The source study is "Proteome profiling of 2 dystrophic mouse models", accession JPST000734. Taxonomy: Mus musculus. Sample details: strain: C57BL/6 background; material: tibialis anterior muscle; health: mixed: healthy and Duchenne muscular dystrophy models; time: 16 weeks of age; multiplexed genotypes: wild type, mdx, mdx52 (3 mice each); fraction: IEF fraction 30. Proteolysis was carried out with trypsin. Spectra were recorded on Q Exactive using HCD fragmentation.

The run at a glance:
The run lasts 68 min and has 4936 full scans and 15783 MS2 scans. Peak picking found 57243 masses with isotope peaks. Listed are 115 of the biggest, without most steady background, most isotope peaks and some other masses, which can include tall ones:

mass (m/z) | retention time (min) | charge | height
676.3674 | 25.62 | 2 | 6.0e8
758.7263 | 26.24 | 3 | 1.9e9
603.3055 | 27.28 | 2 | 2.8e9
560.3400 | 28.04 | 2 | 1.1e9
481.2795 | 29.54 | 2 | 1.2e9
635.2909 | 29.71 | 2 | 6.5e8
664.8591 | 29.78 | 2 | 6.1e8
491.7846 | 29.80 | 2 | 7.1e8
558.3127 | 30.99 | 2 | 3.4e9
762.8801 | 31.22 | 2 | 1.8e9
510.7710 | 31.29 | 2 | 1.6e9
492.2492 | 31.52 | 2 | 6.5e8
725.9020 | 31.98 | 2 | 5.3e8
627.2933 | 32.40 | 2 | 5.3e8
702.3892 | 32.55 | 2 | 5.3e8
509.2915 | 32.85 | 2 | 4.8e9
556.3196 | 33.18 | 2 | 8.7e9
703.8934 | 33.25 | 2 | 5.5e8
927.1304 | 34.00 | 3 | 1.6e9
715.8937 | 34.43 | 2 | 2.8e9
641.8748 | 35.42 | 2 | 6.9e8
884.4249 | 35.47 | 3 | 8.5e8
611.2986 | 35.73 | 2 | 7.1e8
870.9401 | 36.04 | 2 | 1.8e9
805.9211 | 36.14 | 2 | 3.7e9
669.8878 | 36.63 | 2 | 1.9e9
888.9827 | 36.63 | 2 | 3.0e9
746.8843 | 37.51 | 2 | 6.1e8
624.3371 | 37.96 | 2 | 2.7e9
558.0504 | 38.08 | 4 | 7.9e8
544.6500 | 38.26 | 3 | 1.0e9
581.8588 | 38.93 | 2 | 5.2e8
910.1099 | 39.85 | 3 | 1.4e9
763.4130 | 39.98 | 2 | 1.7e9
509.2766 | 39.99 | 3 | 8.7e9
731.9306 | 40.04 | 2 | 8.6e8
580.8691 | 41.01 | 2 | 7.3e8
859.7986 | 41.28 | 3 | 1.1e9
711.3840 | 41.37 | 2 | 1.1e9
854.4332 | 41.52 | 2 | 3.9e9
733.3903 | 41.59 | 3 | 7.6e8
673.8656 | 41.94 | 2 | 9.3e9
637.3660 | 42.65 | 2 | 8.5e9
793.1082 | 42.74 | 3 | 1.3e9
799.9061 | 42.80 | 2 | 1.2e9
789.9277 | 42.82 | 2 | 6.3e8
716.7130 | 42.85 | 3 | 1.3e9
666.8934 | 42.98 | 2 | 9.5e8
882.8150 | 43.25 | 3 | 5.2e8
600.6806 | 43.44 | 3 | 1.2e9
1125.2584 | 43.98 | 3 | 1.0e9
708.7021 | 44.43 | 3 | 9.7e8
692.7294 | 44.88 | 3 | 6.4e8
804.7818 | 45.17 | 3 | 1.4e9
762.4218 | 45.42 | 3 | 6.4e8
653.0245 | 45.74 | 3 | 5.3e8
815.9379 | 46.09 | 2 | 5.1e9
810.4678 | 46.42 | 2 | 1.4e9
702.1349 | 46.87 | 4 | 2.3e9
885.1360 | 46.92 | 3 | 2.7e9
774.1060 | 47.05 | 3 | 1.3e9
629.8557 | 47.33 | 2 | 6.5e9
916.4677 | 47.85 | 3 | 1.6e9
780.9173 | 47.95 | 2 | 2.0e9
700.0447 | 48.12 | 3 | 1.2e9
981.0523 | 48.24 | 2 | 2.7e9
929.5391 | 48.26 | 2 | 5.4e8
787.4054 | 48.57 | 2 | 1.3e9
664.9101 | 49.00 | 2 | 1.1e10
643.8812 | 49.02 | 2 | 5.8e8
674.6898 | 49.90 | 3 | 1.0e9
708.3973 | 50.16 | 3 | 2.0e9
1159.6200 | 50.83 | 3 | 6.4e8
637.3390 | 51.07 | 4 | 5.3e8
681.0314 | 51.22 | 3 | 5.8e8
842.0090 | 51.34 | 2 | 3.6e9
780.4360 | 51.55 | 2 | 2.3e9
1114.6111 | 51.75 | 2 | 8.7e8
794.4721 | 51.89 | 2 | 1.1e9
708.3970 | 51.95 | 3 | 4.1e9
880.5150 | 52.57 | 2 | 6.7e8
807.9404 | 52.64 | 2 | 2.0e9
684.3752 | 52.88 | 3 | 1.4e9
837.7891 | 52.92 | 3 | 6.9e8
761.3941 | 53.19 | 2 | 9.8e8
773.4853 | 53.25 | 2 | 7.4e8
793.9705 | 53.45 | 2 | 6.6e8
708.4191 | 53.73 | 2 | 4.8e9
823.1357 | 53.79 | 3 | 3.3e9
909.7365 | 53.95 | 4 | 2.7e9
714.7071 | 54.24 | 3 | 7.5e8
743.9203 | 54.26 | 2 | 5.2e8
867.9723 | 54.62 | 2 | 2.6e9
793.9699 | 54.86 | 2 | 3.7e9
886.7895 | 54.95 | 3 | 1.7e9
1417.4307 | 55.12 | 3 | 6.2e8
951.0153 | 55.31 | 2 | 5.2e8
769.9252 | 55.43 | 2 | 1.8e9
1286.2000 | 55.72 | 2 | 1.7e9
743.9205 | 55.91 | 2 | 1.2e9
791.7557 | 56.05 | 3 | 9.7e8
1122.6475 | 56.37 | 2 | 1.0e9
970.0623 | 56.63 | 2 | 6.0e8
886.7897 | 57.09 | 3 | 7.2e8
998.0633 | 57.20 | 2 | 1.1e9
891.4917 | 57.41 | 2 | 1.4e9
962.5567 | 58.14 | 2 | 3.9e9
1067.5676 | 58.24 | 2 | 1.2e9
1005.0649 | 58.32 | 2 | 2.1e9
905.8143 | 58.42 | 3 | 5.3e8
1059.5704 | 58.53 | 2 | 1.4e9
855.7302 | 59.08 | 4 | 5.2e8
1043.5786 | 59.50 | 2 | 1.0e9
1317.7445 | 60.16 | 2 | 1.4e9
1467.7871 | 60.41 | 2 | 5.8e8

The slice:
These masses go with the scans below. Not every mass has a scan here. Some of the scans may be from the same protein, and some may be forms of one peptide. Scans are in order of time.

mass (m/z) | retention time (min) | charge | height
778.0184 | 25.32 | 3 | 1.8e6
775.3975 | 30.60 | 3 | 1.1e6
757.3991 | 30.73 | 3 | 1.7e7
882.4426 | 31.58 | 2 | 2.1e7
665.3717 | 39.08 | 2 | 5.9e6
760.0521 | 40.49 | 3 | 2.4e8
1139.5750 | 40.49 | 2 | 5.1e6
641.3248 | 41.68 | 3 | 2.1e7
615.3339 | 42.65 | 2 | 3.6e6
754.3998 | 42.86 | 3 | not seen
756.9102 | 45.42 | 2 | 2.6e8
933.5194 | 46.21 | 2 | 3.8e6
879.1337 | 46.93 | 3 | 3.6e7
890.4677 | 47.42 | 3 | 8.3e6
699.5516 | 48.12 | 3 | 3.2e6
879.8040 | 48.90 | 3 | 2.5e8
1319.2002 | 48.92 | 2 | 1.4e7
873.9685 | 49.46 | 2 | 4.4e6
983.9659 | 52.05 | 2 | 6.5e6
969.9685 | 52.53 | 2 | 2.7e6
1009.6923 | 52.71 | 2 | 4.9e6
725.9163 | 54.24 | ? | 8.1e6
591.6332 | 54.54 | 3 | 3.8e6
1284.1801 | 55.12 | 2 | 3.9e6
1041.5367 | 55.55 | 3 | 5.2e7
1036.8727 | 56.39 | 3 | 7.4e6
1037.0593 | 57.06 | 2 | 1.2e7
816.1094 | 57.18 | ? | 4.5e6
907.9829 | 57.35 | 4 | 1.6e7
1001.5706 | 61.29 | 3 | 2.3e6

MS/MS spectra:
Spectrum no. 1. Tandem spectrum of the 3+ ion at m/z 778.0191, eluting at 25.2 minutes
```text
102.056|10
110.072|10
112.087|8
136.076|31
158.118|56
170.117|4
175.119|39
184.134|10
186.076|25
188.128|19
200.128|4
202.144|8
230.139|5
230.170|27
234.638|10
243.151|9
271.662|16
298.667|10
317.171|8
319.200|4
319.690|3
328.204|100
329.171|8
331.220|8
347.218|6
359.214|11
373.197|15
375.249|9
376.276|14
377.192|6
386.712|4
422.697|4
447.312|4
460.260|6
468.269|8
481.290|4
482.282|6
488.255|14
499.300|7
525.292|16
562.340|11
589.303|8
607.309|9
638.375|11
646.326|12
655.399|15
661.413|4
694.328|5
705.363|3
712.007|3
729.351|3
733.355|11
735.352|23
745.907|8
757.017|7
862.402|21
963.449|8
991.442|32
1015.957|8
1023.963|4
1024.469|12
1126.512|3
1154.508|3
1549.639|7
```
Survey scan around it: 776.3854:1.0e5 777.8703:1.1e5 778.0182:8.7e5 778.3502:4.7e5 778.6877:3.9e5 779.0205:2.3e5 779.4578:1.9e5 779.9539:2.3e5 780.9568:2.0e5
Interpreted peaks:
175.119 → y1 +R
331.220 → y2 +R
243.151 → y4^2 +PG
271.662 → y5^2 +G
655.399 → y6 +L
328.204 → y6^2
359.214 → b1 +(tmt)-E
488.255 → b2 +E
589.303 → b3 +T
646.326 → b4 +G
733.355 → b5 +S
862.402 → b6 +E
991.442 → b7 +E
1154.508 → b8 +Y
468.269 → y4-NH3
234.638 → y4-NH3^2
525.292 → y5-NH3
638.375 → y6-NH3
319.690 → y6-NH3^2
460.260 → a2
705.363 → a5
963.449 → a7
1126.512 → a8
102.056 → imm E
112.087 → imm R-NH3
136.076 → imm Y
230.170 → tag ion
Leading candidate: (tmt)-EETGSEEYM(ox)NM(ox)DLGPGRR [confident, 99%]
From: Insulin receptor substrate 1 (Irs1, P35569)

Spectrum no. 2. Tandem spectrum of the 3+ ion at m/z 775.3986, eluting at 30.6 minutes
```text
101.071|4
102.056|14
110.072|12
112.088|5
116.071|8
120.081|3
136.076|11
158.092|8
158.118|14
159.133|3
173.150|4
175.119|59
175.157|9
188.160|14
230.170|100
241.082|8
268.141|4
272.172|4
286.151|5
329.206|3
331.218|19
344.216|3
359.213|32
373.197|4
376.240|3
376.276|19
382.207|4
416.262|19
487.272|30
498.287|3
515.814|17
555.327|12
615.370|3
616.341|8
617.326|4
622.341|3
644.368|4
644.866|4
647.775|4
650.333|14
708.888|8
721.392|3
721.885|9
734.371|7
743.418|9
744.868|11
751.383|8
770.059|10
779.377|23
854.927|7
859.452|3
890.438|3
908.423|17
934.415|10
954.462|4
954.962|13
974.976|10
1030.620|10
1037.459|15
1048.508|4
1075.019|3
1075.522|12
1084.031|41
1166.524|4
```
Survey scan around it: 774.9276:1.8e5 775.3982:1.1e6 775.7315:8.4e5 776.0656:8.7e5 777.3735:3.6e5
Interpreted peaks:
175.119 → y1 +R
416.262 → y3 +LQ
616.341 → y5 +AE
1030.620 → y7 +GK(tmt)
515.814 → y7^2
644.368 → y9^2 +QE
708.888 → y10^2 +E
359.213 → b1 +(tmt)-E
487.272 → b2 +Q
650.333 → b3 +Y
779.377 → b4 +E
908.423 → b5 +E
1037.459 → b6 +E
854.927 → b10^2
890.438 → b11^2 +A
954.962 → b12^2 +E
158.092 → y1-NH3
286.151 → y2-NH3
974.976 → y14-NH3^2
331.218 → a1
622.341 → a3
751.383 → a4
615.370 → internal-EGK(tmt)A
101.071 → imm Q
102.056 → imm E
112.088 → imm R-NH3
136.076 → imm Y
230.170 → tag ion
644.866 → y9^2 iso1
Leading candidate: (tmt)-EQYEEEQEGK(tmt)AELQR [confident, 99%]
From: Myosin-8 (Myh8, P13542) (or a close relative)

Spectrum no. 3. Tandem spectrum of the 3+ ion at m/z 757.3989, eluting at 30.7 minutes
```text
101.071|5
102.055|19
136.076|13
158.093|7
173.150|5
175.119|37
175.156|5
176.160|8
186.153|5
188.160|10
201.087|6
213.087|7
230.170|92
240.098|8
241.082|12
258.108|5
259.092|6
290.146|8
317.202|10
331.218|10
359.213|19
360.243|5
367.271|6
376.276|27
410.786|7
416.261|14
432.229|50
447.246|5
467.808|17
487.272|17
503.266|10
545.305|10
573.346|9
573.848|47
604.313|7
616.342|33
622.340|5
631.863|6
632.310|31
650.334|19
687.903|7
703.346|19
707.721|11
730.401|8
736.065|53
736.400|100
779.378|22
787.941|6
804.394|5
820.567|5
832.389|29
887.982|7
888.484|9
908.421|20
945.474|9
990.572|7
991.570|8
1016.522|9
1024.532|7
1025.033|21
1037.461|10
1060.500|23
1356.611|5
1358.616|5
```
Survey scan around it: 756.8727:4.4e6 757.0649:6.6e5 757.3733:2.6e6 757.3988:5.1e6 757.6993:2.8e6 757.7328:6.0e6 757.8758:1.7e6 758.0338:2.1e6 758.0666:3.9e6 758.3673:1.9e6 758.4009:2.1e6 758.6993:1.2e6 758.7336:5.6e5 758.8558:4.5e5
Interpreted peaks:
376.276 → y1 +K(tmt)
367.271 → y2^2 +K(tmt)
820.567 → y3 +S
410.786 → y3^2
467.808 → y4^2 +N
317.202 → b1 +(tmt)-S
432.229 → b2 +D
503.266 → b3 +A
632.310 → b4 +E
703.346 → b5 +A
832.389 → b6 +E
945.474 → b7 +I
1060.500 → b8 +D
604.313 → a4
804.394 → a6
736.065 → parent-CH4SO^3
102.055 → imm E
230.170 → tag ion
736.400 → parent-CH4SO^3 iso1
Leading candidate: (tmt)-SDAEAEIDM(ox)ENSK(tmt)K(tmt) [confident, 99%]
From: Talin-2 (Tln2, Q71LX4)

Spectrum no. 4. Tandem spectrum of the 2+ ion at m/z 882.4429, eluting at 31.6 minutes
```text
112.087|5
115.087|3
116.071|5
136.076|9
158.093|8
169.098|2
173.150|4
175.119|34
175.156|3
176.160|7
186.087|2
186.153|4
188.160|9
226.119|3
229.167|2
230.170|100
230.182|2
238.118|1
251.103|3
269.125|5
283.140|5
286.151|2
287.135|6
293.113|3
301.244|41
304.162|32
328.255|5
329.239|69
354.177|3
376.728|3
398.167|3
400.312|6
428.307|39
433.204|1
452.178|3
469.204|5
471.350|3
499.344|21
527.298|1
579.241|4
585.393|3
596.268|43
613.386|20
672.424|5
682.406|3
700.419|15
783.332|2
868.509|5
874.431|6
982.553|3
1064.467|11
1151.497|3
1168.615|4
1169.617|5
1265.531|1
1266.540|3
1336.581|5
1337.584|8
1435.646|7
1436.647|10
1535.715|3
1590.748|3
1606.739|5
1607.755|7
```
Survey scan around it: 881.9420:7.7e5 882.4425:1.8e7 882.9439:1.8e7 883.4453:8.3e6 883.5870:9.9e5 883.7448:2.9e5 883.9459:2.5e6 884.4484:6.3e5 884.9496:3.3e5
Interpreted peaks:
175.119 → y1 +R
304.162 → y2 +E
433.204 → y3 +Q(deam)
596.268 → y4 +Y
1064.467 → y9
1151.497 → y10 +S
1265.531 → y11 +N
1336.581 → y12 +A
1435.646 → y13 +V
329.239 → b1 +(tmt)-V
428.307 → b2 +V
499.344 → b3 +A
613.386 → b4 +N
700.419 → b5 +S
868.509 → b7 +PA
982.553 → b8 +N
1168.615 → b10 +AD
158.093 → y1-NH3
286.151 → y2-H2O
287.135 → y2-NH3
579.241 → y4-NH3
682.406 → b5-H2O
301.244 → a1
400.312 → a2
471.350 → a3
585.393 → a4
672.424 → a5
169.098 → internal-PA
186.087 → internal-AN
283.140 → internal-PAN
293.113 → internal-YQ(deam)
354.177 → internal-PANA
469.204 → internal-PANAD
112.087 → imm R-NH3
136.076 → imm Y
230.170 → tag ion
1169.617 → b10 iso1
1436.647 → y13 iso1
Leading candidate: (tmt)-VVANSPANADYQ(deam)ER [confident, 99%]
From: Isoform 2 of LIM domain-binding protein 3 (Ldb3, Q9JKS4-2) (or a close relative)

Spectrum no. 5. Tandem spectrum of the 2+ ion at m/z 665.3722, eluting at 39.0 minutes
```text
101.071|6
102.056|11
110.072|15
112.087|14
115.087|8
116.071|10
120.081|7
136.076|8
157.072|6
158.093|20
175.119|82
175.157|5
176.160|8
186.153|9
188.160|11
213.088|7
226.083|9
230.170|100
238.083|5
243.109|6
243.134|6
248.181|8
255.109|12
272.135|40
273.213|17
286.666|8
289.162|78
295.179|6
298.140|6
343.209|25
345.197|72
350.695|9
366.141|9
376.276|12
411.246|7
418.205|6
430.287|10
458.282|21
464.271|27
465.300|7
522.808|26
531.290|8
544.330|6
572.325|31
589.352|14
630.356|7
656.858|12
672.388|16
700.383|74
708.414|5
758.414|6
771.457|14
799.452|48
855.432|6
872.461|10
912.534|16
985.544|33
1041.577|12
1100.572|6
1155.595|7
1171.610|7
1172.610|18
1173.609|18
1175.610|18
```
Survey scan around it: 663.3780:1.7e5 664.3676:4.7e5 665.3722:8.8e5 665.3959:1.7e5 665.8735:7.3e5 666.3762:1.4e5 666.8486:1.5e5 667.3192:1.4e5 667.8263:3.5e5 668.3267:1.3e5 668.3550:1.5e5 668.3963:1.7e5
Interpreted peaks:
175.119 → y1 +R
289.162 → y2 +N
418.205 → y3 +E
531.290 → y4 +I
630.356 → y5 +V
758.414 → y6 +Q
872.461 → y7 +N
985.544 → y8 +L
345.197 → b1 +(tmt)-D
458.282 → b2 +L
572.325 → b3 +N
700.383 → b4 +Q
799.452 → b5 +V
912.534 → b6 +I
1041.577 → b7 +E
158.093 → y1-NH3
272.135 → y2-NH3
855.432 → y7-NH3
430.287 → a2
544.330 → a3
672.388 → a4
771.457 → a5
656.858 → parent-NH3^2
243.109 → internal-NQ
243.134 → internal-IE
101.071 → imm Q
102.056 → imm E
112.087 → imm R-NH3
230.170 → tag ion
Leading candidate: (tmt)-DLNQVIENR [confident, 99%]
From: Sarcalumenin (Srl, Q7TQ48)

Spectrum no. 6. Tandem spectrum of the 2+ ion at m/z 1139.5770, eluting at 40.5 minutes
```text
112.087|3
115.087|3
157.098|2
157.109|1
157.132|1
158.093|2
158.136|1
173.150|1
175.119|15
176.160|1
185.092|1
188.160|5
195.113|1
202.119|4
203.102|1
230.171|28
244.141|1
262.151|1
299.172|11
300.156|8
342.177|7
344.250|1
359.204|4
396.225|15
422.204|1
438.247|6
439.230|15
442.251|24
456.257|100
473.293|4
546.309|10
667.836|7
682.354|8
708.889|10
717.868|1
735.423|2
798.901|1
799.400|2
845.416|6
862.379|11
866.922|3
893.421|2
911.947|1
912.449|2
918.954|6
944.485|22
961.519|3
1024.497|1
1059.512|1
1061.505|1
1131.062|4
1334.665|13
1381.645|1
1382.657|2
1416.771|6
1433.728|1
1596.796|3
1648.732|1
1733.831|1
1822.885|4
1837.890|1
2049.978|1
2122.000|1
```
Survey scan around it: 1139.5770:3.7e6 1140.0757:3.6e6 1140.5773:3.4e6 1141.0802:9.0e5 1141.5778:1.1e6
Interpreted peaks:
175.119 → y1 +R
262.151 → y2 +S
359.204 → y3 +P
456.257 → y4 +P
682.354 → y6 +PE
845.416 → y7 +Y
944.485 → y8 +V
1059.512 → y9 +D
1416.771 → y10 +K(tmt)
708.889 → y10^2
918.954 → y13^2 +SW(diox)D
442.251 → b2 +(tmt)-PD
862.379 → b5 +SW(diox)D
1334.665 → b7 +K(tmt)D
667.836 → b7^2
1433.728 → b8 +V
1596.796 → b9 +Y
798.901 → b9^2
1822.885 → b11 +PE
911.947 → b11^2
157.109 → y1-H2O
158.093 → y1-NH3
244.141 → y2-H2O
342.177 → y3-NH3
438.247 → y4-H2O
439.230 → y4-NH3
866.922 → y12-NH3^2
1131.062 → parent-NH3^2
157.098 → internal-PS-CO
185.092 → internal-PS
195.113 → internal-PP
473.293 → internal-DK(tmt)
735.423 → internal-K(tmt)DVY
112.087 → imm R-NH3
230.171 → tag ion
799.400 → b9^2 iso1
912.449 → b11^2 iso1
Leading candidate: (tmt)-PDSW(diox)DK(tmt)DVYPEPPSR [fairly confident, 85%]
From: NADH dehydrogenase [ubiquinone] 1 beta subcomplex subunit 10 (Ndufb10, Q9DCS9)

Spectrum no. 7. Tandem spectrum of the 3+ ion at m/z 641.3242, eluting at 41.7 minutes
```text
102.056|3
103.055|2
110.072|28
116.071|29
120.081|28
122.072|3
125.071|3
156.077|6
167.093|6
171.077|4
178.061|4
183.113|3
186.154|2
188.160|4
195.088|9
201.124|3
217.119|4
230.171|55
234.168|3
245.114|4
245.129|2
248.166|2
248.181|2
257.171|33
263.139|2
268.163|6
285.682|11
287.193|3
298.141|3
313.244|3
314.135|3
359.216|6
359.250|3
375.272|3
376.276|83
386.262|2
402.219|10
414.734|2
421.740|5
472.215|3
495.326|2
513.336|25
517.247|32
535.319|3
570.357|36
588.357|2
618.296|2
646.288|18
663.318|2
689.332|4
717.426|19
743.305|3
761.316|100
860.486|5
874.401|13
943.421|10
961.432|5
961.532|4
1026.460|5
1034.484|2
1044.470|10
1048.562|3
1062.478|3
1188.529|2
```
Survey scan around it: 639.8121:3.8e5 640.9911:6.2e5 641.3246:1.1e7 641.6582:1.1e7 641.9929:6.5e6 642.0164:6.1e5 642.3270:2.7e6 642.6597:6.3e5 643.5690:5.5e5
Interpreted peaks:
376.276 → y1 +K(tmt)
513.336 → y2 +H
257.171 → y2^2
570.357 → y3 +G
285.682 → y3^2
717.426 → y4 +F
359.216 → y4^2
860.486 → y5 +E(me)
961.532 → y6 +T
1048.562 → y7 +S
287.193 → b1 +(tmt)-G
402.219 → b2 +D
517.247 → b3 +D
646.288 → b4 +E
761.316 → b5 +D
874.401 → b6 +I
961.432 → b7 +S
1062.478 → b8 +T
359.250 → y1-NH3
495.326 → y2-H2O
421.740 → y5-H2O^2
743.305 → b5-H2O
943.421 → b7-H2O
1044.470 → b8-H2O
618.296 → a4
1034.484 → a8
167.093 → internal-GH-CO
183.113 → internal-IS-H2O
195.088 → internal-GH
201.124 → internal-IS
217.119 → internal-TE(me)-CO
245.114 → internal-TE(me)
102.056 → imm E
110.072 → imm H
120.081 → imm F
230.171 → tag ion
Leading candidate: (tmt)-GDDEDISTE(me)FGHK(tmt) [fairly confident, 90%]
From: Histidine-rich calcium-binding protein (Hrc, Q9WVE4)

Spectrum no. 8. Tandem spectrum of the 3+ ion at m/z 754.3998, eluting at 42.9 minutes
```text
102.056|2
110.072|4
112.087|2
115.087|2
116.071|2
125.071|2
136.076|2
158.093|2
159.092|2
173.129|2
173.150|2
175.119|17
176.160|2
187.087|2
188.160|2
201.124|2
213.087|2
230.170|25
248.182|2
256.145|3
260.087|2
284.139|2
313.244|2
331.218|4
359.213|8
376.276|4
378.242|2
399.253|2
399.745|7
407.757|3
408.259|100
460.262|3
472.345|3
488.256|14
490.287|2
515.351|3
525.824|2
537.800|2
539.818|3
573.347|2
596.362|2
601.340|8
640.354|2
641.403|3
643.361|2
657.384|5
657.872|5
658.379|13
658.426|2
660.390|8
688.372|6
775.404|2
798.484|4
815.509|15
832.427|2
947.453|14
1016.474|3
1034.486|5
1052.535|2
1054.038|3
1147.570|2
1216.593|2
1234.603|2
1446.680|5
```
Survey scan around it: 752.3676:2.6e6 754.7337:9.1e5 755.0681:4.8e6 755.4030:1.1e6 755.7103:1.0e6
Interpreted peaks:
175.119 → y1 +R
815.509 → y4 +PWK(tmt)
408.259 → y4^2
657.872 → y9^2
359.213 → b1 +(tmt)-E
488.256 → b2 +E
601.340 → b3 +L
688.372 → b4 +S
775.404 → b5 +S
832.427 → b6 +G
947.453 → b7 +D
1034.486 → b8 +S
1147.570 → b9 +L
1234.603 → b10 +S
1446.680 → b12 +PD
158.093 → y1-NH3
515.351 → y2-NH3
798.484 → y4-NH3
399.745 → y4-NH3^2
1016.474 → b8-H2O
1216.593 → b10-H2O
331.218 → a1
460.262 → a2
573.347 → a3
173.129 → internal-LS-CO
201.124 → internal-LS
213.087 → internal-PD
256.145 → internal-PW-CO
260.087 → internal-SGD
284.139 → internal-PW
102.056 → imm E
112.087 → imm R-NH3
159.092 → imm W
230.170 → tag ion
Leading candidate: (tmt)-EELSSGDSLSPDPWK(tmt)R [confident, 99%]
From: Afadin (Afdn, Q9QZQ1)

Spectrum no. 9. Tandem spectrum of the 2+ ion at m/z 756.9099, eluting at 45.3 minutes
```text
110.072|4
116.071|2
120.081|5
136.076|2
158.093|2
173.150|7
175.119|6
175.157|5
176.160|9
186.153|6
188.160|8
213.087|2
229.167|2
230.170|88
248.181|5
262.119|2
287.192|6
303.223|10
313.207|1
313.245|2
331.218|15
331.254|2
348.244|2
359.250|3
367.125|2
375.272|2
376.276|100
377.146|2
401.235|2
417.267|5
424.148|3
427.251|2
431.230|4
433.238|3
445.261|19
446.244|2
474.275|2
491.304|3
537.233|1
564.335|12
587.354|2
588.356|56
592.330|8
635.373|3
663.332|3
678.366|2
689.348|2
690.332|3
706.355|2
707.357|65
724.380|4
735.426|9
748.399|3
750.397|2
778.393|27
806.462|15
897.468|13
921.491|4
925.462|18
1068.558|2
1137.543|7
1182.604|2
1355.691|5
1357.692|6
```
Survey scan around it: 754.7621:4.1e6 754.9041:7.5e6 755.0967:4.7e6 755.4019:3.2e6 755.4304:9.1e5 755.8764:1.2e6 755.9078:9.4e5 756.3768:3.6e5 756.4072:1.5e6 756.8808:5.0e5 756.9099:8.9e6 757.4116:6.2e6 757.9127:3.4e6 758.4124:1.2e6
Interpreted peaks:
376.276 → y1 +K(tmt)
491.304 → y2 +D
588.356 → y3 +P
735.426 → y4 +F
806.462 → y5 +A
921.491 → y6 +D
1068.558 → y7 +F
1182.604 → y8 +N
331.218 → b1 +(tmt)-T
445.261 → b2 +N
592.330 → b3 +F
707.357 → b4 +D
778.393 → b5 +A
925.462 → b6 +F
1137.543 → b8 +PD
359.250 → y1-NH3
474.275 → y2-NH3
427.251 → b2-H2O
689.348 → b4-H2O
690.332 → b4-NH3
303.223 → a1
417.267 → a2
564.335 → a3
750.397 → a5
897.468 → a6
748.399 → parent-NH3^2
213.087 → internal-PD
262.119 → internal-NF
377.146 → internal-NFD
120.081 → imm F
230.170 → tag ion
Leading candidate: (tmt)-TNFDAFPDK(tmt) [confident, 99%]
From: Glycogen phosphorylase, muscle form (Pygm, Q9WUB3)

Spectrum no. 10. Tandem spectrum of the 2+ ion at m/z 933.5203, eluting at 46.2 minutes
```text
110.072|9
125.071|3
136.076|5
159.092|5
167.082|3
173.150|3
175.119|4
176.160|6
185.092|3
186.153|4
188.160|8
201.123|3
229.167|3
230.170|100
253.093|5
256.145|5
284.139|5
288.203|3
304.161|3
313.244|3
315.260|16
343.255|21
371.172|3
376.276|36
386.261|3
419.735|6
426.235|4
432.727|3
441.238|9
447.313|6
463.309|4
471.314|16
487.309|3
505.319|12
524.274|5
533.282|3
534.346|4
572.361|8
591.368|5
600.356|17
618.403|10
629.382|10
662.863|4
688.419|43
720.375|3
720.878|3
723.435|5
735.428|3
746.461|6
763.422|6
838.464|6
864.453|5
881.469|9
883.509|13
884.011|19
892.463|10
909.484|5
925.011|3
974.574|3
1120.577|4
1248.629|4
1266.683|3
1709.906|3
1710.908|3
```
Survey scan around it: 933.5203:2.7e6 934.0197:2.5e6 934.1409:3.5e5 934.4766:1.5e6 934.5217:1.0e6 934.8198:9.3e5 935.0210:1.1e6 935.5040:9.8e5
Interpreted peaks:
376.276 → y1 +K(tmt)
505.319 → y2 +E
618.403 → y3 +L
746.461 → y4 +Q
974.574 → y5 +K(succ)
1266.683 → y7 +YE
343.255 → b1 +(tmt)-I
471.314 → b2 +Q
600.356 → b3 +E
763.422 → b4 +Y
892.463 → b5 +E
1120.577 → b6 +K(succ)
1248.629 → b7 +Q
487.309 → y2-H2O
315.260 → a1
572.361 → a3
735.428 → a4
925.011 → parent-NH3^2
136.076 → imm Y
230.170 → tag ion
Leading candidate: (tmt)-IQEYEK(succ)QLEK(tmt) [fairly confident, 90%]
From: ATP synthase peripheral stalk subunit d, mitochondrial (Atp5pd, Q9DCX2)

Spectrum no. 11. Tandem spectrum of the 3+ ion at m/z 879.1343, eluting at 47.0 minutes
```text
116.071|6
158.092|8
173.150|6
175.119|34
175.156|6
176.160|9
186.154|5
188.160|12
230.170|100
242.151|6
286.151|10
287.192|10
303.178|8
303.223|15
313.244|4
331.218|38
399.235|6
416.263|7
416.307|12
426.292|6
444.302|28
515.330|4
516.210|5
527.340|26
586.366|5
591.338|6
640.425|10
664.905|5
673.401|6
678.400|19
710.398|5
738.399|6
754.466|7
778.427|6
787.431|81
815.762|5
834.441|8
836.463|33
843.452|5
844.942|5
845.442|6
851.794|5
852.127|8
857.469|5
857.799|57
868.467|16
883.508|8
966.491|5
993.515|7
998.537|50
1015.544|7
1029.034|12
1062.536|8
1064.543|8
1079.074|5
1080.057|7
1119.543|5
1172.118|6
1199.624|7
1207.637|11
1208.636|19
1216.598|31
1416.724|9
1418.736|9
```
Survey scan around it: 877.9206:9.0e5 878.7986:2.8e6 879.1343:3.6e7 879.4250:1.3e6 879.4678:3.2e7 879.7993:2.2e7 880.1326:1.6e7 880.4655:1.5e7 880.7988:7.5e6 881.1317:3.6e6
Interpreted peaks:
175.119 → y1 +R
303.178 → y2 +Q
416.263 → y3 +L
515.330 → y4 +V
586.366 → y5 +A
673.401 → y6 +S
836.463 → y7 +Y
1119.543 → y10 +AD(-h2o)D
1216.598 → y11 +P
787.431 → y12^2 +K(tmt)
844.942 → y13^2 +D
966.491 → y15^2 +NE
331.218 → b1 +(tmt)-T
444.302 → b2 +L
591.338 → b3 +M(ox)
1062.536 → b7
710.398 → b8^2 +K(tmt)
158.092 → y1-NH3
286.151 → y2-NH3
399.235 → y3-NH3
778.427 → y12-H2O^2
426.292 → b2-H2O
527.340 → b3-CH4SO
640.425 → b4-CH4SO
754.466 → b5-CH4SO
883.508 → b6-CH4SO
998.537 → b7-CH4SO
834.441 → b11-NH3^2
303.223 → a1
416.307 → a2
857.799 → parent-CH4SO^3
242.151 → internal-LQ
230.170 → tag ion
845.442 → y13^2 iso1
Leading candidate: (tmt)-TLM(ox)LNEDK(tmt)PAD(-h2o)DYSAVLQR [tentative, 45%]; or (tmt)-TLM(ox)LNEDK(tmt)PADD(-h2o)YSAVLQR [tentative, 45%]
Too few site-determining ions to place the modification firmly.
From: Sarcalumenin (Srl, Q7TQ48)

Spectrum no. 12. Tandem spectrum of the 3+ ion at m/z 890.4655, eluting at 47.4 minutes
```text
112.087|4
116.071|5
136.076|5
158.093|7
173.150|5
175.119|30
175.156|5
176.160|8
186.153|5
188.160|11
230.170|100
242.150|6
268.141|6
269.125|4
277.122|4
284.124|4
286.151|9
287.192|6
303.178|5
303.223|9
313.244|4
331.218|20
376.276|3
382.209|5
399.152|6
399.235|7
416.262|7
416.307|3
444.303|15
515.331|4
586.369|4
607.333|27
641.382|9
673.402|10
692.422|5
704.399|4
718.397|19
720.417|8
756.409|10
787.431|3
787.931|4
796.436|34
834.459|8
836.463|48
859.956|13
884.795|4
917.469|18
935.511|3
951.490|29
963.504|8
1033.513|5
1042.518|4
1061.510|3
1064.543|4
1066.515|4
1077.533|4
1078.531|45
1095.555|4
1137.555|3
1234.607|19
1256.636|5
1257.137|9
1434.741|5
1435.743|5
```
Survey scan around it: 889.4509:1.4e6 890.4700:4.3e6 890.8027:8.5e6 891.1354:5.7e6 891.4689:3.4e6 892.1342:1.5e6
Interpreted peaks:
175.119 → y1 +R
303.178 → y2 +Q
416.262 → y3 +L
515.331 → y4 +V
586.369 → y5 +A
673.402 → y6 +S
836.463 → y7 +Y
951.490 → y8 +D
1066.515 → y9 +D
1137.555 → y10 +A
1234.607 → y11 +P
796.436 → y12^2 +K(tmt)
331.218 → b1 +(tmt)-T
444.303 → b2 +L
607.333 → b3 +M(diox)
720.417 → b4 +L
834.459 → b5 +N
963.504 → b6 +E
1078.531 → b7 +D
718.397 → b8^2 +K(tmt)
859.956 → b11^2 +PAD
917.469 → b12^2 +D
1042.518 → b14^2 +YS
158.093 → y1-NH3
286.151 → y2-NH3
399.235 → y3-NH3
787.431 → y12-H2O^2
787.931 → y12-NH3^2
1061.510 → b7-NH3
1033.513 → b14-H2O^2
303.223 → a1
416.307 → a2
692.422 → a4
935.511 → a6
884.795 → parent-NH3^3
242.150 → internal-LQ
277.122 → internal-LM(diox)
284.124 → internal-PAD
399.152 → internal-PADD
641.382 → internal-DK(tmt)PA
112.087 → imm R-NH3
136.076 → imm Y
230.170 → tag ion
Leading candidate: (tmt)-TLM(diox)LNEDK(tmt)PADDYSAVLQR [fairly confident, 90%]
From: Sarcalumenin (Srl, Q7TQ48)

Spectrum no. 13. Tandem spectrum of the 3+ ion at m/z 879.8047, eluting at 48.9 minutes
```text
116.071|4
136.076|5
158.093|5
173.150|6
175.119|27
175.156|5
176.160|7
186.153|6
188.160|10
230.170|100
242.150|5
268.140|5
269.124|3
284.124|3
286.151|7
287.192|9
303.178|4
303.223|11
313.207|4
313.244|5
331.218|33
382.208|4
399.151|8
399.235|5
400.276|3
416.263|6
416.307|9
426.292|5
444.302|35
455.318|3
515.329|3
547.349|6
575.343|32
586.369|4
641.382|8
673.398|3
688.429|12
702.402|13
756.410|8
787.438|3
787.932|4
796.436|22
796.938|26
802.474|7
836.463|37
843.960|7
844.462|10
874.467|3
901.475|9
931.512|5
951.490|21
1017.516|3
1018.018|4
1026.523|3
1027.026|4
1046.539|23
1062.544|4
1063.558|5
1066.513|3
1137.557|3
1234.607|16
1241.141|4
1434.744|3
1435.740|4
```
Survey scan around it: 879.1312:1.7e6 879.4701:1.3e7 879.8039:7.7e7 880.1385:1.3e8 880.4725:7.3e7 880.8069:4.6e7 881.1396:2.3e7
Against scan 12, this peptide measures about 31.98 Da lighter. Shared peaks include that scan's y5, y6, y7, y8, y9, y10, y11 and y12^2. Shifted by that mass: scan 12's b3 to 575.343, b4 to 688.429, b5 to 802.474, b6 to 931.512, b7 to 1046.539.
Interpreted peaks:
175.119 → y1 +R
303.178 → y2 +Q
416.263 → y3 +L
515.329 → y4 +V
586.369 → y5 +A
673.398 → y6 +S
836.463 → y7 +Y
951.490 → y8 +D
1066.513 → y9 +D
1137.557 → y10 +A
1234.607 → y11 +P
796.436 → y12^2 +K(tmt)
331.218 → b1 +(tmt)-T
444.302 → b2 +L
575.343 → b3 +M
688.429 → b4 +L
802.474 → b5 +N
931.512 → b6 +E
1046.539 → b7 +D
702.402 → b8^2 +K(tmt)
843.960 → b11^2 +PAD
901.475 → b12^2 +D
1026.523 → b14^2 +YS
158.093 → y1-NH3
286.151 → y2-NH3
399.235 → y3-NH3
787.438 → y12-H2O^2
426.292 → b2-H2O
1017.516 → b14-H2O^2
1018.018 → b14-NH3^2
303.223 → a1
416.307 → a2
547.349 → a3
242.150 → internal-LQ
284.124 → internal-PAD
399.151 → internal-PADD
455.318 → internal-K(tmt)P
641.382 → internal-DK(tmt)PA
136.076 → imm Y
230.170 → tag ion
787.932 → y12-H2O^2 iso1
796.938 → y12^2 iso1
844.462 → b11^2 iso1
1027.026 → b14^2 iso1
Leading candidate: (tmt)-TLMLNEDK(tmt)PADDYSAVLQR [confident, 99%]
From: Sarcalumenin (Srl, Q7TQ48)

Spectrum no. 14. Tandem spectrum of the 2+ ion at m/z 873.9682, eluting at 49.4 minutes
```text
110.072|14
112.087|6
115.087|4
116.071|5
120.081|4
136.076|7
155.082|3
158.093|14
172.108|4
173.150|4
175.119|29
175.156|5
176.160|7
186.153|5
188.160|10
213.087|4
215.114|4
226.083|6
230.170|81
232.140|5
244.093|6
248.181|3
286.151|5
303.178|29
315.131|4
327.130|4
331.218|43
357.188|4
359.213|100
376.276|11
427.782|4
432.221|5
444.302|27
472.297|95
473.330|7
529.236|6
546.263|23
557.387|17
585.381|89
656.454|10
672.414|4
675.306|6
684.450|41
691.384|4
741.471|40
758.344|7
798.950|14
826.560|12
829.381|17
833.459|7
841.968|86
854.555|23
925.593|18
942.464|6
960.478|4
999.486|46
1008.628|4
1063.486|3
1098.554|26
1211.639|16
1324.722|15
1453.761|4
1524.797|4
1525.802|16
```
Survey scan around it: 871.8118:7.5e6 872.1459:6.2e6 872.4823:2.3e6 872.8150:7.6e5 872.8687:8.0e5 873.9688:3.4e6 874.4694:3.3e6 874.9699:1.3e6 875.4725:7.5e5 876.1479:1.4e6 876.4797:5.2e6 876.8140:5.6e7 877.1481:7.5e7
Interpreted peaks:
175.119 → y1 +R
232.140 → y2 +G
303.178 → y3 +A
432.221 → y4 +E
546.263 → y5 +N
675.306 → y6 +E
1063.486 → y10
359.213 → b1 +(tmt)-E
472.297 → b2 +L
585.381 → b3 +L
684.450 → b4 +V
741.471 → b5 +G
854.555 → b6 +I
925.593 → b7 +A
158.093 → y1-NH3
215.114 → y2-NH3
286.151 → y3-NH3
529.236 → y5-NH3
758.344 → y7-CH4SO
829.381 → y8-CH4SO
942.464 → y9-CH4SO
999.486 → y10-CH4SO
1098.554 → y11-CH4SO
1211.639 → y12-CH4SO
1324.722 → y13-CH4SO
1008.628 → b8-CH4SO
331.218 → a1
444.302 → a2
557.387 → a3
656.454 → a4
826.560 → a6
841.968 → parent-CH4SO^2
226.083 → internal-EN-H2O
244.093 → internal-EN
315.131 → internal-NEA
112.087 → imm R-NH3
230.170 → tag ion
Leading candidate: (tmt)-ELLVGIAM(ox)ENEAGR [confident, 99%]
From: Activator of 90 kDa heat shock protein ATPase homolog 2 (Ahsa2, Q8N9S3)

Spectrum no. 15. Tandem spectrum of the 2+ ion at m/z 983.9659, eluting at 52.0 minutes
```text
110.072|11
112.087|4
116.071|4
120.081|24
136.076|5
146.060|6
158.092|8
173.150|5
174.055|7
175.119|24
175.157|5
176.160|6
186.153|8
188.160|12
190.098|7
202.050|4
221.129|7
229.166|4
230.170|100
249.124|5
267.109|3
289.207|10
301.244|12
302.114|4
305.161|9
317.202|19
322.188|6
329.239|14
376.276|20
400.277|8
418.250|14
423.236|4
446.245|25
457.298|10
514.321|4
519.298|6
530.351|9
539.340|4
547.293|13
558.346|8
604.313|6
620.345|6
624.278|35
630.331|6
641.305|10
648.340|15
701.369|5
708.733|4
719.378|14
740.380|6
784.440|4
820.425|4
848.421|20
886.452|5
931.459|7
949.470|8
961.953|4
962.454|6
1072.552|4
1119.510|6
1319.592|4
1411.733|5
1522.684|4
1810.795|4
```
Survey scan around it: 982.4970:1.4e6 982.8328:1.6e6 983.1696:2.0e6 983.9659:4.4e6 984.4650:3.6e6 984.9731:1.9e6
Interpreted peaks:
175.119 → y1 +R
322.188 → y2 +F
423.236 → y3 +T
641.305 → y4 +W(diox)
1119.510 → y8
1319.592 → y10 +AE
317.202 → b1 +(tmt)-S
446.245 → b2 +E
547.293 → b3 +T
648.340 → b4 +T
719.378 → b5 +A
848.421 → b6 +E
949.470 → b7 +T
158.092 → y1-NH3
305.161 → y2-NH3
624.278 → y4-NH3
630.331 → b4-H2O
701.369 → b5-H2O
931.459 → b7-H2O
289.207 → a1
418.250 → a2
519.298 → a3
620.345 → a4
820.425 → a6
221.129 → internal-TF-CO
249.124 → internal-TF
112.087 → imm R-NH3
120.081 → imm F
230.170 → tag ion
Leading candidate: (tmt)-SETTAETFTEW(diox)TFR [fairly confident, 90%]
From: Sodium channel regulatory subunit beta-1 (Scn1b, P97952)

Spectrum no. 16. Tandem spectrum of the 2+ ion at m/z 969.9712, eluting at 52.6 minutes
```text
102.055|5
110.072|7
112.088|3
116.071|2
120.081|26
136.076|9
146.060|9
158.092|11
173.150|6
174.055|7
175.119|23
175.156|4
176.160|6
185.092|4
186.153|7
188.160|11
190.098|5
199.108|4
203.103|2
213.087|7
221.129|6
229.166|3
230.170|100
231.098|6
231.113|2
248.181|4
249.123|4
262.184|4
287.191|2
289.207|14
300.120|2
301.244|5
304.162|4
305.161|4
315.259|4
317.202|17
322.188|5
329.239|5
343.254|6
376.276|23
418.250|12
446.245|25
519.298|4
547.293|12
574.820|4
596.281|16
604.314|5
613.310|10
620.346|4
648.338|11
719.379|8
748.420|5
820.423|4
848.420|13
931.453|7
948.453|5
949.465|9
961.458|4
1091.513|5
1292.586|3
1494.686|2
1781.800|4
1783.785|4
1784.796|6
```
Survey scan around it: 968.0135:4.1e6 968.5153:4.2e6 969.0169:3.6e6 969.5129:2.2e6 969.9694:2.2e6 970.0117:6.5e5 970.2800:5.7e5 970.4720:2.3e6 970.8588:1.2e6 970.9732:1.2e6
Against scan 15, this peptide measures about 27.99 Da lighter. Shared peaks include scan 15's b2, b3, b4, b5, b6, b7, y1 and y2. Moved by the same mass: scan 15's y4 to 613.310, y8 to 1091.513.
Interpreted peaks:
175.119 → y1 +R
322.188 → y2 +F
613.310 → y4 +W(kyn)T
1091.513 → y8
317.202 → b1 +(tmt)-S
446.245 → b2 +E
547.293 → b3 +T
648.338 → b4 +T
719.379 → b5 +A
848.420 → b6 +E
949.465 → b7 +T
158.092 → y1-NH3
305.161 → y2-NH3
596.281 → y4-NH3
931.453 → b7-H2O
289.207 → a1
418.250 → a2
519.298 → a3
620.346 → a4
820.423 → a6
961.458 → parent-NH3^2
185.092 → internal-TT-H2O
203.103 → internal-TT
213.087 → internal-ET-H2O
221.129 → internal-TF-CO
231.098 → internal-ET
231.113 → internal-TF-H2O
249.123 → internal-TF
102.055 → imm E
112.088 → imm R-NH3
120.081 → imm F
230.170 → tag ion
Leading candidate: (tmt)-SETTAETFTEW(kyn)TFR [fairly confident, 85%]
From: Sodium channel regulatory subunit beta-1 (Scn1b, P97952)

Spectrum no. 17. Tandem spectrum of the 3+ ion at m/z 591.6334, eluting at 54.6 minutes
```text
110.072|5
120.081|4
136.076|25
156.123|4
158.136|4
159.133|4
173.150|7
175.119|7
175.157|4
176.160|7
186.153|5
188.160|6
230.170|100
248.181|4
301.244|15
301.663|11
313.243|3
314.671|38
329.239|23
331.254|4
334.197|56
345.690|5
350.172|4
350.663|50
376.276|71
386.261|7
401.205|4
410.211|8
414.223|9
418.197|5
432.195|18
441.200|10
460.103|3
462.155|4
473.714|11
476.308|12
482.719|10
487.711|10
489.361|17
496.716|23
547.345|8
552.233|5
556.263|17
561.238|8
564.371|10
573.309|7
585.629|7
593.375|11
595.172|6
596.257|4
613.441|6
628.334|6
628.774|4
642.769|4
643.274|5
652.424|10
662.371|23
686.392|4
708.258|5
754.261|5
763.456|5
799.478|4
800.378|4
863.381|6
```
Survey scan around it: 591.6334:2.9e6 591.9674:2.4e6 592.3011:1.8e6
Interpreted peaks: no ion series assigned
Leading candidate: unassigned

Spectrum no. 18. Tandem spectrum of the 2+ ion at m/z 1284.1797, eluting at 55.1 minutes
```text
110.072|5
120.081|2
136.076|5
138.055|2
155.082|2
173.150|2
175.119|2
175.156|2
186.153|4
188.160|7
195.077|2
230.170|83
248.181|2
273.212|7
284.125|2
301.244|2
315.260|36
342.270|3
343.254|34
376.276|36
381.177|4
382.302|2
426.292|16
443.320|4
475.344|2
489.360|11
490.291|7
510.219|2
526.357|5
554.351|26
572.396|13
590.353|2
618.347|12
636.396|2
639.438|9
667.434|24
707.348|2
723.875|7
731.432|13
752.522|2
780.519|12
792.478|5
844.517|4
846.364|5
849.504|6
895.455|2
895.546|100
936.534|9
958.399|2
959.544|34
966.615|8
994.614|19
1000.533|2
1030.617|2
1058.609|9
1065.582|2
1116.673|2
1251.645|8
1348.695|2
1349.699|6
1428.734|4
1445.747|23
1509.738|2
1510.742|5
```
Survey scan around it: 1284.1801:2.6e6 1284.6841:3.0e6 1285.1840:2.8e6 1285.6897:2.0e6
Interpreted peaks:
376.276 → y1 +K(tmt)
489.360 → y2 +I
636.396 → y3 +M(ox)
1000.533 → y7
1509.738 → y12
343.254 → b1 +(tmt)-I
490.291 → b2 +M(ox)
618.347 → b3 +Q
731.432 → b4 +L
844.517 → b5 +L
959.544 → b6 +D
1058.609 → b7 +V
572.396 → y3-CH4SO
792.478 → y5-CH4SO
849.504 → y6-CH4SO
936.534 → y7-CH4SO
1065.582 → y8-CH4SO
1251.645 → y10-CH4SO
1348.695 → y11-CH4SO
1445.747 → y12-CH4SO
426.292 → b2-CH4SO
554.351 → b3-CH4SO
667.434 → b4-CH4SO
780.519 → b5-CH4SO
895.546 → b6-CH4SO
994.614 → b7-CH4SO
315.260 → a1
590.353 → a3
1030.617 → a7
284.125 → internal-PGE
381.177 → internal-PPGE
510.219 → internal-PPGEE
136.076 → imm Y
230.170 → tag ion
Leading candidate: (tmt)-IM(ox)QLLDVPPGEESGGYM(ox)IK(tmt) [confident, 99%]
From: Phenylalanine--tRNA ligase beta subunit (Farsb, Q9WUA2)

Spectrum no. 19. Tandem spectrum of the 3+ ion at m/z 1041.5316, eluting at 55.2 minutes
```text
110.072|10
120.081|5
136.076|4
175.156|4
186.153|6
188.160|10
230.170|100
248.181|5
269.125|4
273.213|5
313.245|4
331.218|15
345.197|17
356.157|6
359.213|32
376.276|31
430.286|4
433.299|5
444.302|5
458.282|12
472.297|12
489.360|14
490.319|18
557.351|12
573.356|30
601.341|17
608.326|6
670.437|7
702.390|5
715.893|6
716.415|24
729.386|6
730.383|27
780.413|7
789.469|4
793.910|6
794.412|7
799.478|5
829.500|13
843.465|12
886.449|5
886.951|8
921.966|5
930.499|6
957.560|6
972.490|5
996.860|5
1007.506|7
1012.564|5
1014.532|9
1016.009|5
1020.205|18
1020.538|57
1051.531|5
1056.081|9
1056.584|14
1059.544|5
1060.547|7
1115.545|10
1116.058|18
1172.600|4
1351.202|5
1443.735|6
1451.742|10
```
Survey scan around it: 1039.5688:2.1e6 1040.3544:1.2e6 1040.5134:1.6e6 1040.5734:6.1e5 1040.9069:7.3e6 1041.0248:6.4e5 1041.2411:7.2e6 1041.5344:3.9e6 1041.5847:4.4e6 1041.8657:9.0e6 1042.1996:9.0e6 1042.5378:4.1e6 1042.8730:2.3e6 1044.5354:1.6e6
Interpreted peaks: no ion series assigned
Leading candidate: no confident match

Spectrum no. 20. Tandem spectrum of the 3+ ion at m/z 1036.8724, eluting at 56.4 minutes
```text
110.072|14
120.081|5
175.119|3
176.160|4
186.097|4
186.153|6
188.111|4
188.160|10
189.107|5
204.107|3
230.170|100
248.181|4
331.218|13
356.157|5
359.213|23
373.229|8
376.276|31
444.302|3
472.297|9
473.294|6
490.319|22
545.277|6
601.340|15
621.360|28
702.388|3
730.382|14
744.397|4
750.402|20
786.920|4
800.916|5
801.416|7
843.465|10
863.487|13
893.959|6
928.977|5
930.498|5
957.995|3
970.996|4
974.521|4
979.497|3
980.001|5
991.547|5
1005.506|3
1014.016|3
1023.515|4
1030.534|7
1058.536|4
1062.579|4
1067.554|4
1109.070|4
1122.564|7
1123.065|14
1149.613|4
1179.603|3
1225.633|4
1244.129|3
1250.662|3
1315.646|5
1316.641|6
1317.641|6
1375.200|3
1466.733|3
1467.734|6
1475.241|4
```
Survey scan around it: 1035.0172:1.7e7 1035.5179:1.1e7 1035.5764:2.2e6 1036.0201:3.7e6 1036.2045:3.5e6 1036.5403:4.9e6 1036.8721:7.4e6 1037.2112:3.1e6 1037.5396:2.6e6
Interpreted peaks:
376.276 → y1 +K(tmt)
490.319 → y2 +N
359.213 → b1 +(tmt)-E
472.297 → b2 +L
601.340 → b3 +E
730.382 → b4 +E
843.465 → b5 +I
930.498 → b6 +S
800.916 → b11^2
928.977 → b15^2
979.497 → b16^2 +T
1058.536 → b18^2 +SA
1122.564 → b19^2 +Q
473.294 → y2-NH3
970.996 → b16-NH3^2
1014.016 → b17-H2O^2
331.218 → a1
444.302 → a2
702.388 → a4
230.170 → tag ion
801.416 → b11^2 iso1
980.001 → b16^2 iso1
1123.065 → b19^2 iso1
Leading candidate: (tmt)-ELEEISERLE(me)EAGGATSAQVEM(ox)NK(tmt) [doubtful, 30%]; or (tmt)-ELEEISERLEE(me)AGGATSAQVEM(ox)NK(tmt) [doubtful, 30%]; or (tmt)-ELEEISE(me)RLEEAGGATSAQVEM(ox)NK(tmt) [doubtful, 30%]
Too few site-determining ions to place the modification firmly.
From: Myosin-8 (Myh8, P13542)

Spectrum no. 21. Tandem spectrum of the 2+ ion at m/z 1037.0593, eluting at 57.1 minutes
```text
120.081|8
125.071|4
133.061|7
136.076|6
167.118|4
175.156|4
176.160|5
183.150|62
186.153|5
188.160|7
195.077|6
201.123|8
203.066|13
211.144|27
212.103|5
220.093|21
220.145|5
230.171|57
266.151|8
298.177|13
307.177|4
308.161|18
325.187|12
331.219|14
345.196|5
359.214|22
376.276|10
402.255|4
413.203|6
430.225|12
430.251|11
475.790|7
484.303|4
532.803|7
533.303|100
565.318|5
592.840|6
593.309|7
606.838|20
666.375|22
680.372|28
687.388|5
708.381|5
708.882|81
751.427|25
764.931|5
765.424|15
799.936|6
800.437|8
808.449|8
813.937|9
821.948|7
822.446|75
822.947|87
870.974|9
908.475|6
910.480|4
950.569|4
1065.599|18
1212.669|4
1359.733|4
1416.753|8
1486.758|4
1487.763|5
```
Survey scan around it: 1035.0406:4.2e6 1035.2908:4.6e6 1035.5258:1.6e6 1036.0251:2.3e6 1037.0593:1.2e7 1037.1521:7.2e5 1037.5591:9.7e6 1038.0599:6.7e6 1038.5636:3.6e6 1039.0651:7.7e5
Interpreted peaks:
133.061 → y1 +N
220.093 → y2 +S
430.225 → y4 +PI
359.214 → b1 +(tmt)-E
430.251 → b2 +A
593.309 → b3 +Y
950.569 → b4 +K(tmt)
1065.599 → b5 +D
1212.669 → b6 +F
1359.733 → b7 +F
680.372 → b7^2
1416.753 → b8 +G
708.882 → b8^2
765.424 → b9^2 +I
822.446 → b10^2 +N
870.974 → b11^2 +P
203.066 → y2-NH3
413.203 → y4-NH3
813.937 → b10-NH3^2
331.219 → a1
402.255 → a2
565.318 → a3
298.177 → internal-PIS
325.187 → internal-INP
120.081 → imm F
136.076 → imm Y
230.171 → tag ion
822.947 → b10^2 iso1
Leading candidate: (tmt)-EAYK(tmt)DFFGINPISN [confident, 99%]
From: Sarcalumenin (Srl, Q7TQ48)

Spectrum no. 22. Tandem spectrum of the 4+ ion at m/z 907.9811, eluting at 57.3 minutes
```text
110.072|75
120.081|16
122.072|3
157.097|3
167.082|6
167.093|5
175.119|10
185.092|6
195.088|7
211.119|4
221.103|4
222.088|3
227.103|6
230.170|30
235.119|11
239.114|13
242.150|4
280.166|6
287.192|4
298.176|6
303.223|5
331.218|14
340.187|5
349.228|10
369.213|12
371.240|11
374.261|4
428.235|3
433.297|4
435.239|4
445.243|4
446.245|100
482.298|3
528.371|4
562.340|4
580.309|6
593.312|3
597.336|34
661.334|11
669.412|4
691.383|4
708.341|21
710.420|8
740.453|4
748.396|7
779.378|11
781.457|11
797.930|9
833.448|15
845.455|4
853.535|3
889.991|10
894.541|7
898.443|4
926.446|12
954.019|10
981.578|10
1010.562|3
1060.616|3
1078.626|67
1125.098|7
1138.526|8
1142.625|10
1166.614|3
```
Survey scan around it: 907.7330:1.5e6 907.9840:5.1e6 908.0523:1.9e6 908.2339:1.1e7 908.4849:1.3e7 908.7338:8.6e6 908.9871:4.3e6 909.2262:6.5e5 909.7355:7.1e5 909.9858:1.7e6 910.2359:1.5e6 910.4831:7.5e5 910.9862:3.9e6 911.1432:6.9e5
Interpreted peaks:
175.119 → y1 +R
435.239 → y3 +LM(ox)
661.334 → y5 +PE
845.455 → y7 +AI
1142.625 → y10 +PSL
331.218 → b1 +(tmt)-T
446.245 → b2 +N(deam)
593.312 → b3 +F
708.341 → b4 +D
779.378 → b5 +A
926.446 → b6 +F
1138.526 → b8 +PD
748.396 → b9^2 +K(tmt)
797.930 → b10^2 +V
833.448 → b11^2 +A
889.991 → b12^2 +I
954.019 → b13^2 +Q
1010.562 → b14^2 +L
1125.098 → b16^2 +ND
371.240 → y3-CH4SO
597.336 → y5-CH4SO
710.420 → y6-CH4SO
781.457 → y7-CH4SO
894.541 → y8-CH4SO
981.578 → y9-CH4SO
1078.626 → y10-CH4SO
428.235 → b2-H2O
1166.614 → b17-H2O^2
303.223 → a1
157.097 → internal-PS-CO
167.082 → internal-PS-H2O
185.092 → internal-PS
211.119 → internal-TH-CO
221.103 → internal-TH-H2O
227.103 → internal-PE
235.119 → internal-HP
239.114 → internal-TH
242.150 → internal-IQ
280.166 → internal-PSL-H2O
298.176 → internal-PSL
340.187 → internal-IPE
369.213 → internal-PSLA
482.298 → internal-PSLAI
528.371 → internal-K(tmt)VA
669.412 → internal-PDK(tmt)V
740.453 → internal-PDK(tmt)VA
853.535 → internal-PDK(tmt)VAI
110.072 → imm H
120.081 → imm F
230.170 → tag ion
Leading candidate: (tmt)-TN(deam)FDAFPDK(tmt)VAIQLNDTHPSLAIPELM(ox)R [confident, 98%]
From: Glycogen phosphorylase, muscle form (Pygm, Q9WUB3)

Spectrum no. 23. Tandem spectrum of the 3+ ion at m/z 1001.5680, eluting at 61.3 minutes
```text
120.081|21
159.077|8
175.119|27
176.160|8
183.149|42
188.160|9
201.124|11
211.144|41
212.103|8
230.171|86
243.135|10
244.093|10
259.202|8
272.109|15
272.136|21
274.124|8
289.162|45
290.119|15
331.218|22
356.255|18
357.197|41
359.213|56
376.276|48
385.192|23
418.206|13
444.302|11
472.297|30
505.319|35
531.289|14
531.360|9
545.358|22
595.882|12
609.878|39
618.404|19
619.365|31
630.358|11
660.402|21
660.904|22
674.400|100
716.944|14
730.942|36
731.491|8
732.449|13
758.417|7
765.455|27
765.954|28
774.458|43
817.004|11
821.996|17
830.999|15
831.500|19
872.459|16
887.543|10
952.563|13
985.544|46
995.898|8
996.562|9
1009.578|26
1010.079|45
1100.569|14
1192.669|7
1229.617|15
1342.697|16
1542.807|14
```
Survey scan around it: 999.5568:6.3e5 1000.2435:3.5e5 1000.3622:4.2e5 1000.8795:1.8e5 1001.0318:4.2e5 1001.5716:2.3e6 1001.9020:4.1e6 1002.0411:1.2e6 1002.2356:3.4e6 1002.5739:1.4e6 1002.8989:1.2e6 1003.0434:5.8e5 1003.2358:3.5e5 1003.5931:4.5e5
Compared with scan 5, the neutral mass is about 1672.95 Da heavier. Shared peaks include that scan's y1, y2, y3, y4, y5, y6, y7 and y8.
Interpreted peaks:
175.119 → y1 +R
289.162 → y2 +N
418.206 → y3 +E
531.289 → y4 +I
630.358 → y5 +V
758.417 → y6 +Q
872.459 → y7 +N
985.544 → y8 +L
1100.569 → y9 +D
1229.617 → y10 +E
1342.697 → y11 +L
1542.807 → y13 +SL
1192.669 → y18^2
359.213 → b1 +(tmt)-E
472.297 → b2 +L
619.365 → b3 +F
732.449 → b4 +L
545.358 → b5^2 +K(tmt)
609.878 → b6^2 +E
674.400 → b7^2 +E
730.942 → b8^2 +I
774.458 → b9^2 +S
830.999 → b10^2 +L
887.543 → b11^2 +L
1009.578 → b13^2 +ED
272.136 → y2-NH3
765.455 → b9-H2O^2
821.996 → b10-H2O^2
331.218 → a1
444.302 → a2
995.898 → parent-NH3^3
201.124 → internal-IS
243.135 → internal-EI
244.093 → internal-EN
120.081 → imm F
230.171 → tag ion
765.954 → b9-H2O^2 iso1
831.500 → b10^2 iso1
1010.079 → b13^2 iso1
Leading candidate: (tmt)-ELFLK(tmt)EEISLLEDLNQVIENR [confident, 99%]
From: Sarcalumenin (Srl, Q7TQ48)

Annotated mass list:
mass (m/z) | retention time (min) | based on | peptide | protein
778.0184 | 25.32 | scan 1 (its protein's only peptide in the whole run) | (tmt)-EETGSEEYM(ox)NM(ox)DLGPGRR | Irs1 (rests on one peptide)
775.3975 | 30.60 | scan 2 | (tmt)-EQYEEEQEGK(tmt)AELQR | Myh8 (or a close relative)
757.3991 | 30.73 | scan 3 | (tmt)-SDAEAEIDM(ox)ENSK(tmt)K(tmt) | Tln2
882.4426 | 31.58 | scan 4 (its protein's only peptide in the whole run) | (tmt)-VVANSPANADYQ(deam)ER | Ldb3 (or a close relative) (rests on one peptide)
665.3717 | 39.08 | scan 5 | (tmt)-DLNQVIENR | Srl
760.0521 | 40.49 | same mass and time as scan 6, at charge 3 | (tmt)-PDSW(diox)DK(tmt)DVYPEPPSR | Ndufb10
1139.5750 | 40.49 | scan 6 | (tmt)-PDSW(diox)DK(tmt)DVYPEPPSR | Ndufb10
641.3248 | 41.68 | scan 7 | (tmt)-GDDEDISTE(me)FGHK(tmt) | Hrc
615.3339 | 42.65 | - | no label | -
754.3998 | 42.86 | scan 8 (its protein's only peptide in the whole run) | (tmt)-EELSSGDSLSPDPWK(tmt)R | Afdn (rests on one peptide)
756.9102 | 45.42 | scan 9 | (tmt)-TNFDAFPDK(tmt) | Pygm
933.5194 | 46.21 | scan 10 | (tmt)-IQEYEK(succ)QLEK(tmt) | Atp5pd
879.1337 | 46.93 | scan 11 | (tmt)-TLM(ox)LNEDK(tmt)PAD(-h2o)DYSAVLQR (site uncertain) | Srl
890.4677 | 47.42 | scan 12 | (tmt)-TLM(diox)LNEDK(tmt)PADDYSAVLQR | Srl
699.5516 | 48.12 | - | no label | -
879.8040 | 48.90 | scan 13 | (tmt)-TLMLNEDK(tmt)PADDYSAVLQR | Srl
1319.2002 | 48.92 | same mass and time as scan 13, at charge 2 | (tmt)-TLMLNEDK(tmt)PADDYSAVLQR | Srl
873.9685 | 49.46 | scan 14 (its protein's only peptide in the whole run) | (tmt)-ELLVGIAM(ox)ENEAGR | Ahsa2 (rests on one peptide)
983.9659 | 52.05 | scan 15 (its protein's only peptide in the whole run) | (tmt)-SETTAETFTEW(diox)TFR | Scn1b (rests on one peptide)
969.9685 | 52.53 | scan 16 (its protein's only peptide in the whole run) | (tmt)-SETTAETFTEW(kyn)TFR | Scn1b (rests on one peptide)
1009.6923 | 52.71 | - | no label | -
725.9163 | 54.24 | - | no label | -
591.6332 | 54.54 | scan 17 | no label | -
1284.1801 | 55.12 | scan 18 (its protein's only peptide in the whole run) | (tmt)-IM(ox)QLLDVPPGEESGGYM(ox)IK(tmt) | Farsb (rests on one peptide)
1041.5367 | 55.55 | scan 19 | no label | -
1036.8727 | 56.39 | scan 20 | (tmt)-ELEEISERLE(me)EAGGATSAQVEM(ox)NK(tmt) (site uncertain) | Myh8
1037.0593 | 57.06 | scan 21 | (tmt)-EAYK(tmt)DFFGINPISN | Srl
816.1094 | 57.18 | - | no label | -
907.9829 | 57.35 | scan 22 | (tmt)-TN(deam)FDAFPDK(tmt)VAIQLNDTHPSLAIPELM(ox)R | Pygm
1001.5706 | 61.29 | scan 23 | (tmt)-ELFLK(tmt)EEISLLEDLNQVIENR | Srl

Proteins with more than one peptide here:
- Scans 2 and 20: 2 peptides of Myosin-8 (Myh8, P13542). These scans cover residues 1145-1168 and 1348-1362 of its 1937 residues. 1 of the peptides could also come from a close relative.
- Scans 5, 11, 12, 13, 21 and 23: 4 peptides of Sarcalumenin (Srl, Q7TQ48). These scans cover residues 40-58, 304-324 and 398-411 of its 472 residues.
- Scans 9 and 22: 2 peptides of Glycogen phosphorylase, muscle form (Pygm, Q9WUB3). These scans cover residues 325-352 of its 842 residues.